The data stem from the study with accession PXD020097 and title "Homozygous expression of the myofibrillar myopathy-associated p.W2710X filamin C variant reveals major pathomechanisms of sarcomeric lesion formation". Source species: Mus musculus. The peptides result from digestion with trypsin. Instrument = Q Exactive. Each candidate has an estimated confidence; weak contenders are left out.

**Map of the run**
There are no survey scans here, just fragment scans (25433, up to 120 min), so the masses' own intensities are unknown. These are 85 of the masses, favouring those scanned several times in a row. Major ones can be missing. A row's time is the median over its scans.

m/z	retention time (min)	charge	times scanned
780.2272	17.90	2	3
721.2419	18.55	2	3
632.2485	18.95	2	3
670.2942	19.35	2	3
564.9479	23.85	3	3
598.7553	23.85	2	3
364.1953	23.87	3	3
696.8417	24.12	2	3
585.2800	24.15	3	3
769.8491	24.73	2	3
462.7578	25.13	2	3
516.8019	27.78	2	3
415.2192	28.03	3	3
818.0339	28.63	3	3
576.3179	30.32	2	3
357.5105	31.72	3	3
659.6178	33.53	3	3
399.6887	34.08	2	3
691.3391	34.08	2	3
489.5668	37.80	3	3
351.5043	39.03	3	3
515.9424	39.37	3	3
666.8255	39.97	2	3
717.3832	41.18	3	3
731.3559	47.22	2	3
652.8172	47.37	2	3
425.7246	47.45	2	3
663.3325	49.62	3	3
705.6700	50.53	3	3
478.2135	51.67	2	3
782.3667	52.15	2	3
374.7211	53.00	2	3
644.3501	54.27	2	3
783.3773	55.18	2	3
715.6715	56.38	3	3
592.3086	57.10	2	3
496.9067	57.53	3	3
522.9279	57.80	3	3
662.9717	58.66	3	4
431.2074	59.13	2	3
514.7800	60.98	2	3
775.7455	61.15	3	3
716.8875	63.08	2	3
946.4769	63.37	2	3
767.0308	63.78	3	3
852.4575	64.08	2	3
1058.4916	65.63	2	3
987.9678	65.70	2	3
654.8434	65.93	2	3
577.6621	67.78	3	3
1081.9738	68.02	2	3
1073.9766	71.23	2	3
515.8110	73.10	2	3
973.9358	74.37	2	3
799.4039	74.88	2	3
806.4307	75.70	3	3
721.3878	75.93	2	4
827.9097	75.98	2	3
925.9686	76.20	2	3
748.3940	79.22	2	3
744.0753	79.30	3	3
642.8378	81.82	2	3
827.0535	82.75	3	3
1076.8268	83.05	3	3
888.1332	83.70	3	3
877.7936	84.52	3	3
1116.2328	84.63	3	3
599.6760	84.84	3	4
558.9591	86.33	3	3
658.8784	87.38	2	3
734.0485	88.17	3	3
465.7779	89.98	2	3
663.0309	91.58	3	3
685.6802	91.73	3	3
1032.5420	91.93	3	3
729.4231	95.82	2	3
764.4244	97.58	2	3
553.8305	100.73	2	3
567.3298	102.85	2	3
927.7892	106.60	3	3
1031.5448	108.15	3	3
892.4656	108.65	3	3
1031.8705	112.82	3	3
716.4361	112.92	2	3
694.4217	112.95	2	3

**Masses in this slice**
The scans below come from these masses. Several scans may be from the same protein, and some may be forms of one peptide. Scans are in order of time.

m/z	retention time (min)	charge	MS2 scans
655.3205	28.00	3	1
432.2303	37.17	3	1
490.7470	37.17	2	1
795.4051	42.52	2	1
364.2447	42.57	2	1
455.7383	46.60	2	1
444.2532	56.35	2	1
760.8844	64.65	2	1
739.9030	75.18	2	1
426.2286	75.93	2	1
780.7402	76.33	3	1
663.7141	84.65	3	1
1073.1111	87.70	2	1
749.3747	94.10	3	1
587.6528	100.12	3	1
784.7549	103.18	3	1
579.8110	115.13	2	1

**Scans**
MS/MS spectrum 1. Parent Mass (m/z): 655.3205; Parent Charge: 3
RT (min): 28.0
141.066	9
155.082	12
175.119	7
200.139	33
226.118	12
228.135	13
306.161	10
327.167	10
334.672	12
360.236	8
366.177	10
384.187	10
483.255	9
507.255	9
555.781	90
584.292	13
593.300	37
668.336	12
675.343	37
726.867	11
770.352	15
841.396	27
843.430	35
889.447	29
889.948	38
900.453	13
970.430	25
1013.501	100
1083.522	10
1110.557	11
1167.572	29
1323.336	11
Putative peptide: GEPGATGVQGPP[+15.9949]GPAGEEGKR
Conf.: weak
Other contenders: none found
Protein: Collagen alpha-1(I) chain (Col1a1, P11087), if the peptide is right
Matched peaks:
| m/z | ion |
|---|---|
| 175.119 | y1 |
| 360.236 | y3 |
| 675.343 | y6 |
| 843.430 | y8 |
| 900.453 | y9 |
| 1013.501 | y10 |
| 507.255 | y10++ |
| 1110.557 | y11 |
| 555.781 | y11++ |
| 1167.572 | y12 |
| 584.292 | y12++ |
| 889.447 | y19++ |
| 593.300 | y19+++ |
| 155.082 | PG internal |
| 200.139 | VQ-CO internal |
| 226.118 | PGA internal |
| 228.135 | VQ internal |
| 327.167 | PGAT internal |
| 384.187 | PGATG internal |
| 483.255 | PGATGV internal |
| 889.948 | y19++ isotope |

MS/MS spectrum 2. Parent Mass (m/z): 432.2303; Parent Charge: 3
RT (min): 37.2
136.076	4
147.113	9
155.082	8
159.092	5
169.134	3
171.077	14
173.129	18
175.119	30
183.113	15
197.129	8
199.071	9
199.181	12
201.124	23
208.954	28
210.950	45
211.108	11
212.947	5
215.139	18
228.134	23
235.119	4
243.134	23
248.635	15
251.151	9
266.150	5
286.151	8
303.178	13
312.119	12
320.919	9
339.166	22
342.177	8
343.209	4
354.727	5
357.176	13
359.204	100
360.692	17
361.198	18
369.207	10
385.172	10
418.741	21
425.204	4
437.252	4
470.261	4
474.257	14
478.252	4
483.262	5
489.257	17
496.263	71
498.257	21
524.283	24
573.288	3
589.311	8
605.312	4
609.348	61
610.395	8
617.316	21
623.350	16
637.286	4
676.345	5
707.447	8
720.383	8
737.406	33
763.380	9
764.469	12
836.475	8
Putative peptide: ESLEVQIHPSR
Conf.: very strong
Other contenders: none found
Protein: Basement membrane-specific heparan sulfate proteoglycan core protein (Hspg2, E9PZ16)
Matched peaks:
| m/z | ion |
|---|---|
| 175.119 | y1 |
| 359.204 | y3 |
| 496.263 | y4 |
| 248.635 | y4++ |
| 609.348 | y5 |
| 737.406 | y6 |
| 369.207 | y6++ |
| 836.475 | y7 |
| 418.741 | y7++ |
| 483.262 | y8++ |
| 342.177 | y3-NH3 |
| 478.252 | y4-H2O |
| 720.383 | y6-NH3 |
| 360.692 | y6-NH3++ |
| 474.257 | y8-H2O++ |
| 199.071 | b2-H2O |
| 173.129 | SL-CO internal |
| 183.113 | SL-H2O internal |
| 201.124 | SL internal |
| 215.139 | LE-CO internal |
| 228.134 | VQ internal |
| 235.119 | HP internal |
| 243.134 | LE internal |
| 251.151 | IH internal |
| 339.166 | EVQ-H2O internal |
| 357.176 | EVQ internal |
| 470.261 | LEVQ internal |

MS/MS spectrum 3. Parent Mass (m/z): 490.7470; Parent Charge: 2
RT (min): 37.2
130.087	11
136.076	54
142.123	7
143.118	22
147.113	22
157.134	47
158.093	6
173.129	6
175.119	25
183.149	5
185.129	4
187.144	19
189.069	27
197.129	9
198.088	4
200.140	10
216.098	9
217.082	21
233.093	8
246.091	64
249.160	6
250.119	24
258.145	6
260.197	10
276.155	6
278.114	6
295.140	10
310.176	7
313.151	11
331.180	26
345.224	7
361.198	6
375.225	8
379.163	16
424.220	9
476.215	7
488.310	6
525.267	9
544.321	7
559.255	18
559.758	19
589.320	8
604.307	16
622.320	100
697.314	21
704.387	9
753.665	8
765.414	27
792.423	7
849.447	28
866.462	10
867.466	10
Putative peptide: MGGIPTNYK
Conf.: very strong
Other contenders: none found
Protein: Succinate dehydrogenase [ubiquinone] flavoprotein subunit, mitochondrial (Sdha, Q8K2B3)
Matched peaks:
| m/z | ion |
|---|---|
| 147.113 | y1 |
| 310.176 | y2 |
| 424.220 | y3 |
| 525.267 | y4 |
| 622.320 | y5 |
| 792.423 | y7 |
| 849.447 | y8 |
| 189.069 | b2 |
| 246.091 | b3 |
| 130.087 | y1-NH3 |
| 604.307 | y5-H2O |
| 198.088 | TN-H2O internal |
| 216.098 | TN internal |
| 250.119 | NY-CO internal |
| 278.114 | NY internal |
| 295.140 | PTN-H2O internal |
| 313.151 | PTN internal |
| 379.163 | TNY internal |
| 476.215 | PTNY internal |
| 136.076 | imm. Y |

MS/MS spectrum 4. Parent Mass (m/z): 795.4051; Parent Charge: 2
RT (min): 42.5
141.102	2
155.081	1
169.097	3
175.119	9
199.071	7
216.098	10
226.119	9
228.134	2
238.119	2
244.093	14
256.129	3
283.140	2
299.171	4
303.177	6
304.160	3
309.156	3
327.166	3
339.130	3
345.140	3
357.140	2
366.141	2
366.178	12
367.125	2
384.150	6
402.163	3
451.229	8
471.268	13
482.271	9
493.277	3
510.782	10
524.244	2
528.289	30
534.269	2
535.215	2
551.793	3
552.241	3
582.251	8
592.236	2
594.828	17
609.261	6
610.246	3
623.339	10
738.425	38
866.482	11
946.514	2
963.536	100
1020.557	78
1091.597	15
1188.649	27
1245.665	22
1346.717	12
Putative peptide: GE[+57.0215]TGPAGPAGPIGPAGAR
Conf.: weak
Other contenders: [+57.0215]-GETGPAGPAGPIGPAGAR (very weak)
The site of the modification is ambiguous.
Protein: Collagen alpha-1(I) chain (Col1a1, P11087), if the peptide is right
Matched peaks (best match):
| m/z | ion |
|---|---|
| 175.119 | y1 |
| 303.177 | y3 |
| 471.268 | y5 |
| 528.289 | y6 |
| 738.425 | y8 |
| 866.482 | y10 |
| 963.536 | y11 |
| 482.271 | y11++ |
| 1020.557 | y12 |
| 510.782 | y12++ |
| 1091.597 | y13 |
| 1188.649 | y14 |
| 594.828 | y14++ |
| 1245.665 | y15 |
| 623.339 | y15++ |
| 1346.717 | y16 |
| 244.093 | b2 |
| 345.140 | b3 |
| 402.163 | b4 |
| 946.514 | y11-NH3 |
| 384.150 | b4-H2O |
| 552.241 | b6-H2O |
| 609.261 | b7-H2O |
| 216.098 | a2 |
| 141.102 | PA-CO internal |
| 155.081 | GP internal |
| 169.097 | PA internal |
| 226.119 | GPA internal |
| 238.119 | TGP-H2O internal |
| 256.129 | TGP internal |
| 283.140 | GPAG internal |
| 327.166 | TGPA internal |
| 451.229 | PAGPAG internal |
| 493.277 | PAGPIG internal |

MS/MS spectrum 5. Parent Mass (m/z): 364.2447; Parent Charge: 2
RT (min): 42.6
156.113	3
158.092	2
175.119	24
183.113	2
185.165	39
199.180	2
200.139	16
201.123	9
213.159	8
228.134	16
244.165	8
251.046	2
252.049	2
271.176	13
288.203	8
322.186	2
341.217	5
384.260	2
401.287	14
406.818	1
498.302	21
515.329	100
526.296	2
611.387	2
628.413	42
Putative peptide: VIVGAIR
Conf.: weak
Other contenders: VLVAGLR (very weak)
Another sequence also explains some of the peaks.
Matched peaks (best match):
| m/z | ion |
|---|---|
| 175.119 | y1 |
| 288.203 | y2 |
| 515.329 | y5 |
| 628.413 | y6 |
| 213.159 | b2 |
| 158.092 | y1-NH3 |
| 271.176 | y2-NH3 |
| 498.302 | y5-NH3 |
| 611.387 | y6-NH3 |
| 185.165 | a2 |
| 228.134 | VGA internal |
| 341.217 | IVGA internal |

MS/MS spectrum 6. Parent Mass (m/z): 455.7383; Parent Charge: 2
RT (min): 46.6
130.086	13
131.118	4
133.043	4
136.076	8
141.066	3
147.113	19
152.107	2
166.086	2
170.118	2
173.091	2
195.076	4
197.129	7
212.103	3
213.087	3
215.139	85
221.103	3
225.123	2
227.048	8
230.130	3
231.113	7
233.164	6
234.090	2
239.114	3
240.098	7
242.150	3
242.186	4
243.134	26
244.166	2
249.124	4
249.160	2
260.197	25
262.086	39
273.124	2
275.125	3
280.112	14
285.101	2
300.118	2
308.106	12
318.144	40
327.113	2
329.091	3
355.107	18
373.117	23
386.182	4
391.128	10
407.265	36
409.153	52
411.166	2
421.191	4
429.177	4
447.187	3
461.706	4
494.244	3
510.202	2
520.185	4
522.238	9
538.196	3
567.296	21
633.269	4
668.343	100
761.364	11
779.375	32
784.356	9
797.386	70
Putative peptide: LETC[+57.0215]FLK
Conf.: very strong
Other contenders: none found
Protein: Fibrillin-1 (Fbn1, Q61554)
Matched peaks:
| m/z | ion |
|---|---|
| 147.113 | y1 |
| 260.197 | y2 |
| 407.265 | y3 |
| 567.296 | y4 |
| 668.343 | y5 |
| 797.386 | y6 |
| 243.134 | b2 |
| 130.086 | y1-NH3 |
| 242.186 | y2-H2O |
| 779.375 | y6-H2O |
| 225.123 | b2-H2O |
| 633.269 | b5-H2O |
| 215.139 | a2 |
| 234.090 | TC[+57.0215]-CO internal |
| 262.086 | TC[+57.0215] internal |
| 280.112 | C[+57.0215]F-CO internal |
| 308.106 | C[+57.0215]F internal |
| 373.117 | ETC[+57.0215]-H2O internal |
| 391.128 | ETC[+57.0215] internal |
| 409.153 | TC[+57.0215]F internal |
| 421.191 | C[+57.0215]FL internal |
| 522.238 | TC[+57.0215]FL internal |
| 538.196 | ETC[+57.0215]F internal |
| 133.043 | imm. C(cam) |

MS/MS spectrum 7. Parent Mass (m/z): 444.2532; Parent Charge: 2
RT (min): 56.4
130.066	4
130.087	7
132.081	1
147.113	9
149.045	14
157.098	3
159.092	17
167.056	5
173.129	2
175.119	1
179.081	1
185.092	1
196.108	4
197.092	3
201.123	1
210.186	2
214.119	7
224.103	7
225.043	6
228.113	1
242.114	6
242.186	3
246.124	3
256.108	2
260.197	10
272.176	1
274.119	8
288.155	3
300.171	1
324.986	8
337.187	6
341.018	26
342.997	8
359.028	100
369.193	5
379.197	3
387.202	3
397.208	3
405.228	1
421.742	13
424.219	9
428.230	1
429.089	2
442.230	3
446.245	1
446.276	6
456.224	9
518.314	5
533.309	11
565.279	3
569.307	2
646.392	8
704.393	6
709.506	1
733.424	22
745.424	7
Putative peptide: [+57.0215]-SPLSLWK
Conf.: weak
Other contenders: none found
Protein: Coiled-coil domain containing 196 (Ccdc196, A0A1B0GRJ3), if the peptide is right
Matched peaks:
| m/z | ion |
|---|---|
| 147.113 | y1 |
| 446.276 | y3 |
| 533.309 | y4 |
| 646.392 | y5 |
| 242.114 | b2 |
| 442.230 | b4 |
| 130.087 | y1-NH3 |
| 224.103 | b2-H2O |
| 337.187 | b3-H2O |
| 424.219 | b4-H2O |
| 214.119 | a2 |
| 369.193 | SLW-H2O internal |
| 387.202 | SLW internal |
| 159.092 | imm. W |

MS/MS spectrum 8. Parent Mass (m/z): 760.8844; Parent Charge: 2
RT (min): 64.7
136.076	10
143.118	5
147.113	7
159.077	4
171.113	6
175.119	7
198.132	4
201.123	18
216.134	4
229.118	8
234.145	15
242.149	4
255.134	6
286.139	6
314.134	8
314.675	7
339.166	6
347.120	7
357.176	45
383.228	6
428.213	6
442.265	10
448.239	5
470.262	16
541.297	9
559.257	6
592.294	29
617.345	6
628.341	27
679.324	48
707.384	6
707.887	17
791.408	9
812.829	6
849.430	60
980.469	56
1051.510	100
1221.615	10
Putative peptide: ADIGIAMGISGSDVSK
Conf.: very strong
Other contenders: none found
Protein: Sodium/potassium-transporting ATPase subunit alpha-2 (Atp1a2, Q6PIE5)
Matched peaks:
| m/z | ion |
|---|---|
| 147.113 | y1 |
| 234.145 | y2 |
| 448.239 | y4 |
| 592.294 | y6 |
| 679.324 | y7 |
| 849.430 | y9 |
| 980.469 | y10 |
| 1051.510 | y11 |
| 1221.615 | y13 |
| 357.176 | b4 |
| 470.262 | b5 |
| 541.297 | b6 |
| 216.134 | y2-H2O |
| 339.166 | b4-H2O |
| 159.077 | a2 |
| 442.265 | a5 |
| 143.118 | IG-CO internal |
| 171.113 | IG internal |
| 201.123 | IS internal |
| 229.118 | DI internal |
| 242.149 | GIA internal |
| 286.139 | DIG internal |
| 347.120 | SGSD internal |

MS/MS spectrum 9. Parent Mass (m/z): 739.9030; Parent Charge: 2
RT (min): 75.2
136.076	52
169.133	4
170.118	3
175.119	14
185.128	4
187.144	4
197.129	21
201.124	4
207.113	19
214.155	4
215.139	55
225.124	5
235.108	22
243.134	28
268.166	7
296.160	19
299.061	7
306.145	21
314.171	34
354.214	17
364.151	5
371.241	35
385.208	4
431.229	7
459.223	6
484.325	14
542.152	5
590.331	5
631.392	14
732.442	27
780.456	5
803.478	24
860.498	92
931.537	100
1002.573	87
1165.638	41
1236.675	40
Putative peptide: EIAYAAGATFLPVR
Conf.: very strong
Other contenders: none found
Protein: Kelch-like protein 40 (Klhl40, Q9D783)
Matched peaks:
| m/z | ion |
|---|---|
| 175.119 | y1 |
| 371.241 | y3 |
| 484.325 | y4 |
| 631.392 | y5 |
| 732.442 | y6 |
| 803.478 | y7 |
| 860.498 | y8 |
| 931.537 | y9 |
| 1002.573 | y10 |
| 1165.638 | y11 |
| 1236.675 | y12 |
| 243.134 | b2 |
| 314.171 | b3 |
| 354.214 | y3-NH3 |
| 225.124 | b2-H2O |
| 296.160 | b3-H2O |
| 459.223 | b4-H2O |
| 215.139 | a2 |
| 169.133 | PV-CO internal |
| 185.128 | IA internal |
| 197.129 | PV internal |
| 207.113 | AY-CO internal |
| 235.108 | AY internal |
| 306.145 | AYA internal |
| 136.076 | imm. Y |

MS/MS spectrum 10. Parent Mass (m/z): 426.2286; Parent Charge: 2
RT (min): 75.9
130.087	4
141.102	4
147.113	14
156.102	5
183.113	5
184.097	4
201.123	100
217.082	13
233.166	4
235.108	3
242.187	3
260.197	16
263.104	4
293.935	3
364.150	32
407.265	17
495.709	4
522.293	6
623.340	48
Putative peptide: DLTDFLK
Conf.: strong
Other contenders: none found
Matched peaks:
| m/z | ion |
|---|---|
| 147.113 | y1 |
| 260.197 | y2 |
| 407.265 | y3 |
| 522.293 | y4 |
| 623.340 | y5 |
| 130.087 | y1-NH3 |
| 242.187 | y2-H2O |
| 201.123 | a2 |
| 217.082 | TD internal |
| 235.108 | DF-CO internal |
| 263.104 | DF internal |
| 364.150 | TDF internal |

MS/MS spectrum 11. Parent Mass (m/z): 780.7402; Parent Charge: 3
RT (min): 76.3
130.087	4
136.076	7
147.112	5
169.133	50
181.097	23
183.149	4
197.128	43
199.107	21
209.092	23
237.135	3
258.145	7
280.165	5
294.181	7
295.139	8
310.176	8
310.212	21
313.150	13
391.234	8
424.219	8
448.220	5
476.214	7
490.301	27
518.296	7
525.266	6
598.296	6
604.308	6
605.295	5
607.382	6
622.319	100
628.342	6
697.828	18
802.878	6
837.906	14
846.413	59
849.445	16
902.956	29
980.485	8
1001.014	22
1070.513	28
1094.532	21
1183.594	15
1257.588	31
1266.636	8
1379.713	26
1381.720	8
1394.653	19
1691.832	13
Relative to scan 3, this peptide measures about 1359.72 Da heavier. Shared peaks include scan 3's y1, y2, y3, y4, y5 and y8.
Putative peptide: EPIPVLPTVHYNMGGIPTNYK
Conf.: very strong
Other contenders: none found
Protein: Succinate dehydrogenase [ubiquinone] flavoprotein subunit, mitochondrial (Sdha, Q8K2B3)
Matched peaks:
| m/z | ion |
|---|---|
| 147.112 | y1 |
| 310.176 | y2 |
| 424.219 | y3 |
| 525.266 | y4 |
| 622.319 | y5 |
| 849.445 | y8 |
| 980.485 | y9 |
| 1094.532 | y10 |
| 1257.588 | y11 |
| 1394.653 | y12 |
| 697.828 | y12++ |
| 1691.832 | y15 |
| 846.413 | y15++ |
| 902.956 | y16++ |
| 1001.014 | y18++ |
| 130.087 | y1-NH3 |
| 604.308 | y5-H2O |
| 605.295 | y5-NH3 |
| 837.906 | y15-NH3++ |
| 209.092 | b2-H2O |
| 518.296 | b5-H2O |
| 199.107 | a2 |
| 169.133 | PV-CO internal |
| 197.128 | PV internal |
| 237.135 | VH internal |
| 295.139 | PTN-H2O internal |
| 310.212 | IPV internal |
| 313.150 | PTN internal |
| 476.214 | PTNY internal |
| 598.296 | PTVHY internal |
| 607.382 | PVLPTV internal |
| 136.076 | imm. Y |

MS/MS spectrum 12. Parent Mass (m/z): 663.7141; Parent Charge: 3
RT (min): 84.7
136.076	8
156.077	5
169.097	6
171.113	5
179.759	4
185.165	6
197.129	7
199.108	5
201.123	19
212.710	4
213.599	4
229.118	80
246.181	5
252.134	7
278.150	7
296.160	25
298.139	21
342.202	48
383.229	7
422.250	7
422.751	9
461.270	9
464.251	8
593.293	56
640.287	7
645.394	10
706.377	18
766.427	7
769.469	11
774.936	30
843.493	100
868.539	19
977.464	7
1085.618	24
Putative peptide: VELVPPTPAEIPTAIQSVK
Conf.: strong
Other contenders: none found
Protein: ATP synthase F(0) complex subunit g, mitochondrial (Atp5mg, Q9CPQ8)
Matched peaks:
| m/z | ion |
|---|---|
| 246.181 | y2 |
| 461.270 | y4 |
| 645.394 | y6 |
| 843.493 | y8 |
| 422.250 | y8++ |
| 1085.618 | y10 |
| 774.936 | y15++ |
| 229.118 | b2 |
| 342.202 | b3 |
| 766.427 | y15-NH3++ |
| 201.123 | a2 |
| 169.097 | PA internal |
| 171.113 | PT-CO internal |
| 197.129 | VP internal |
| 199.108 | PT internal |
| 278.150 | PPT-H2O internal |
| 296.160 | PPT internal |
| 298.139 | PAE internal |
| 383.229 | IPTA internal |
| 464.251 | PPTPA internal |
| 593.293 | PPTPAE internal |

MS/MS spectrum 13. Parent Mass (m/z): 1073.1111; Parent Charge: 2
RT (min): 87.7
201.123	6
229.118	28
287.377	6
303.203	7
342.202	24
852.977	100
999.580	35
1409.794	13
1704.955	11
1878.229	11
Putative peptide: VELVPPTPAEIPTAIQSVK[+27.9949]K
Conf.: very weak
Other contenders: none found
Protein: ATP synthase F(0) complex subunit g, mitochondrial (Atp5mg, Q9CPQ8), if the peptide is right
Matched peaks:
| m/z | ion |
|---|---|
| 303.203 | y2 |
| 999.580 | y9 |
| 1409.794 | y13 |
| 1704.955 | y16 |
| 852.977 | y16++ |
| 229.118 | b2 |
| 342.202 | b3 |
| 201.123 | a2 |

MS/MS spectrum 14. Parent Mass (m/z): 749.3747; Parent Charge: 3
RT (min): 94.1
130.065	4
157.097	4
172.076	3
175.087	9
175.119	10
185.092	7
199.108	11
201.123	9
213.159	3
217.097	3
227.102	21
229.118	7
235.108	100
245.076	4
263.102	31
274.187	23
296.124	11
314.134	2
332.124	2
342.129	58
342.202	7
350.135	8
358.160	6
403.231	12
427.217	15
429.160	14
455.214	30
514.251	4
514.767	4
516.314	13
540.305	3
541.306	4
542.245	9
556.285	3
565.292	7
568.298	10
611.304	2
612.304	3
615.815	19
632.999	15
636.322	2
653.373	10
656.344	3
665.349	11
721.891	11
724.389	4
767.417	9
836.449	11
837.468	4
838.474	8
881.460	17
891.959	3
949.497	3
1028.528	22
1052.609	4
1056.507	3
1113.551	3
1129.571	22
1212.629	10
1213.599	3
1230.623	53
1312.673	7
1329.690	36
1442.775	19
Putative peptide: DFSPEDIIVTTFNNHIEVR
Conf.: very strong
Other contenders: none found
Protein: Heat shock protein beta-7 (Hspb7, P35385)
Matched peaks:
| m/z | ion |
|---|---|
| 175.119 | y1 |
| 274.187 | y2 |
| 403.231 | y3 |
| 516.314 | y4 |
| 653.373 | y5 |
| 767.417 | y6 |
| 881.460 | y7 |
| 1028.528 | y8 |
| 514.767 | y8++ |
| 1129.571 | y9 |
| 565.292 | y9++ |
| 1230.623 | y10 |
| 615.815 | y10++ |
| 1329.690 | y11 |
| 665.349 | y11++ |
| 1442.775 | y12 |
| 721.891 | y12++ |
| 632.999 | y16+++ |
| 263.102 | b2 |
| 350.135 | b3 |
| 556.285 | y9-H2O++ |
| 1213.599 | y10-NH3 |
| 1312.673 | y11-NH3 |
| 656.344 | y11-H2O++ |
| 891.959 | y15-NH3++ |
| 332.124 | b3-H2O |
| 235.108 | a2 |
| 157.097 | SP-CO internal |
| 185.092 | SP internal |
| 199.108 | PE-CO internal |
| 201.123 | VT internal |
| 213.159 | IV internal |
| 227.102 | PE internal |
| 229.118 | DI internal |
| 245.076 | ED internal |
| 296.124 | SPE-H2O internal |
| 314.134 | SPE internal |
| 342.129 | PED internal |
| 342.202 | DII internal |
| 358.160 | EDI internal |
| 429.160 | SPED internal |
| 455.214 | PEDI internal |
| 568.298 | PEDII internal |

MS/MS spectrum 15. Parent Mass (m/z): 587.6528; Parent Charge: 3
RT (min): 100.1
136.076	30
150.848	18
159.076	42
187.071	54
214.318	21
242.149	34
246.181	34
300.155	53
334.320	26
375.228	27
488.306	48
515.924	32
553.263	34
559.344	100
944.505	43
Putative peptide: DALLQYLEQQALEVK
Conf.: very strong
Other contenders: none found
Protein: Tropomodulin-4 (Tmod4, Q9JLH8)
Matched peaks:
| m/z | ion |
|---|---|
| 246.181 | y2 |
| 488.306 | y4 |
| 559.344 | y5 |
| 944.505 | y8 |
| 187.071 | b2 |
| 300.155 | b3 |
| 159.076 | a2 |
| 242.149 | LQ internal |
| 136.076 | imm. Y |

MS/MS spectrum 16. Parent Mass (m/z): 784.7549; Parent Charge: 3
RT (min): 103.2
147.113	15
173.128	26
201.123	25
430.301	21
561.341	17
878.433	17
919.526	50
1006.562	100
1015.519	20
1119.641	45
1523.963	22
Putative peptide: SLQSLNIESNFISSTGLMAVLK
Conf.: strong
Other contenders: none found
Protein: Tropomodulin-4 (Tmod4, Q9JLH8)
Matched peaks:
| m/z | ion |
|---|---|
| 147.113 | y1 |
| 430.301 | y4 |
| 561.341 | y5 |
| 919.526 | y9 |
| 1006.562 | y10 |
| 1119.641 | y11 |
| 201.123 | b2 |
| 173.128 | a2 |

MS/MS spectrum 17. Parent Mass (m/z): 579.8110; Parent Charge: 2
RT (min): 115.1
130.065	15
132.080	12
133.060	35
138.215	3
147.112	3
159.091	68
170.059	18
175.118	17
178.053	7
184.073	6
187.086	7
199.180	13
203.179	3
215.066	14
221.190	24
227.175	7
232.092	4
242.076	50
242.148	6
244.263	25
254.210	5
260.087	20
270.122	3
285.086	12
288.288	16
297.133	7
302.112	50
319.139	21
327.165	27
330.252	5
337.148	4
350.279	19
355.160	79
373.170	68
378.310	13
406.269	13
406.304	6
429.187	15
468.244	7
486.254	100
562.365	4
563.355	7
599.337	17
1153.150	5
Putative peptide: unassigned

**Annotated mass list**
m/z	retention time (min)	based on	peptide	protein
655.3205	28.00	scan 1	GEPGATGVQGPP[+15.9949]GPAGEEGKR (only a guess)	Col1a1, if the peptide is right
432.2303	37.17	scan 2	ESLEVQIHPSR	Hspg2
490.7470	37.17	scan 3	MGGIPTNYK	Sdha
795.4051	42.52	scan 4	GE[+57.0215]TGPAGPAGPIGPAGAR (only a guess)	Col1a1, if the peptide is right
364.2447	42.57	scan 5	VIVGAIR (uncertain)	-
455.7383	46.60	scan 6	LETC[+57.0215]FLK	Fbn1
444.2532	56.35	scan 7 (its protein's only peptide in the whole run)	[+57.0215]-SPLSLWK (only a guess)	Ccdc196, if the peptide is right (rests on one peptide)
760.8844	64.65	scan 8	ADIGIAMGISGSDVSK	Atp1a2
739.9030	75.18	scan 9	EIAYAAGATFLPVR	Klhl40
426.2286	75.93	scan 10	DLTDFLK	-
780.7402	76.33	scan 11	EPIPVLPTVHYNMGGIPTNYK	Sdha
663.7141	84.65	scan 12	VELVPPTPAEIPTAIQSVK	Atp5mg
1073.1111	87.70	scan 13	VELVPPTPAEIPTAIQSVK[+27.9949]K (only a guess)	Atp5mg, if the peptide is right
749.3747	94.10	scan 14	DFSPEDIIVTTFNNHIEVR	Hspb7
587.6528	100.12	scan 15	DALLQYLEQQALEVK	Tmod4
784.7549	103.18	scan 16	SLQSLNIESNFISSTGLMAVLK	Tmod4
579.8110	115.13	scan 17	unknown	-

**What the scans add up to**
- Scans 3 and 11: 2 peptides of Succinate dehydrogenase [ubiquinone] flavoprotein subunit, mitochondrial (Sdha, Q8K2B3). These scans cover residues 398-418 of its 664 residues.
- Scans 15 and 16: 2 peptides of Tropomodulin-4 (Tmod4, Q9JLH8). These scans cover residues 66-80 and 253-274 of its 345 residues.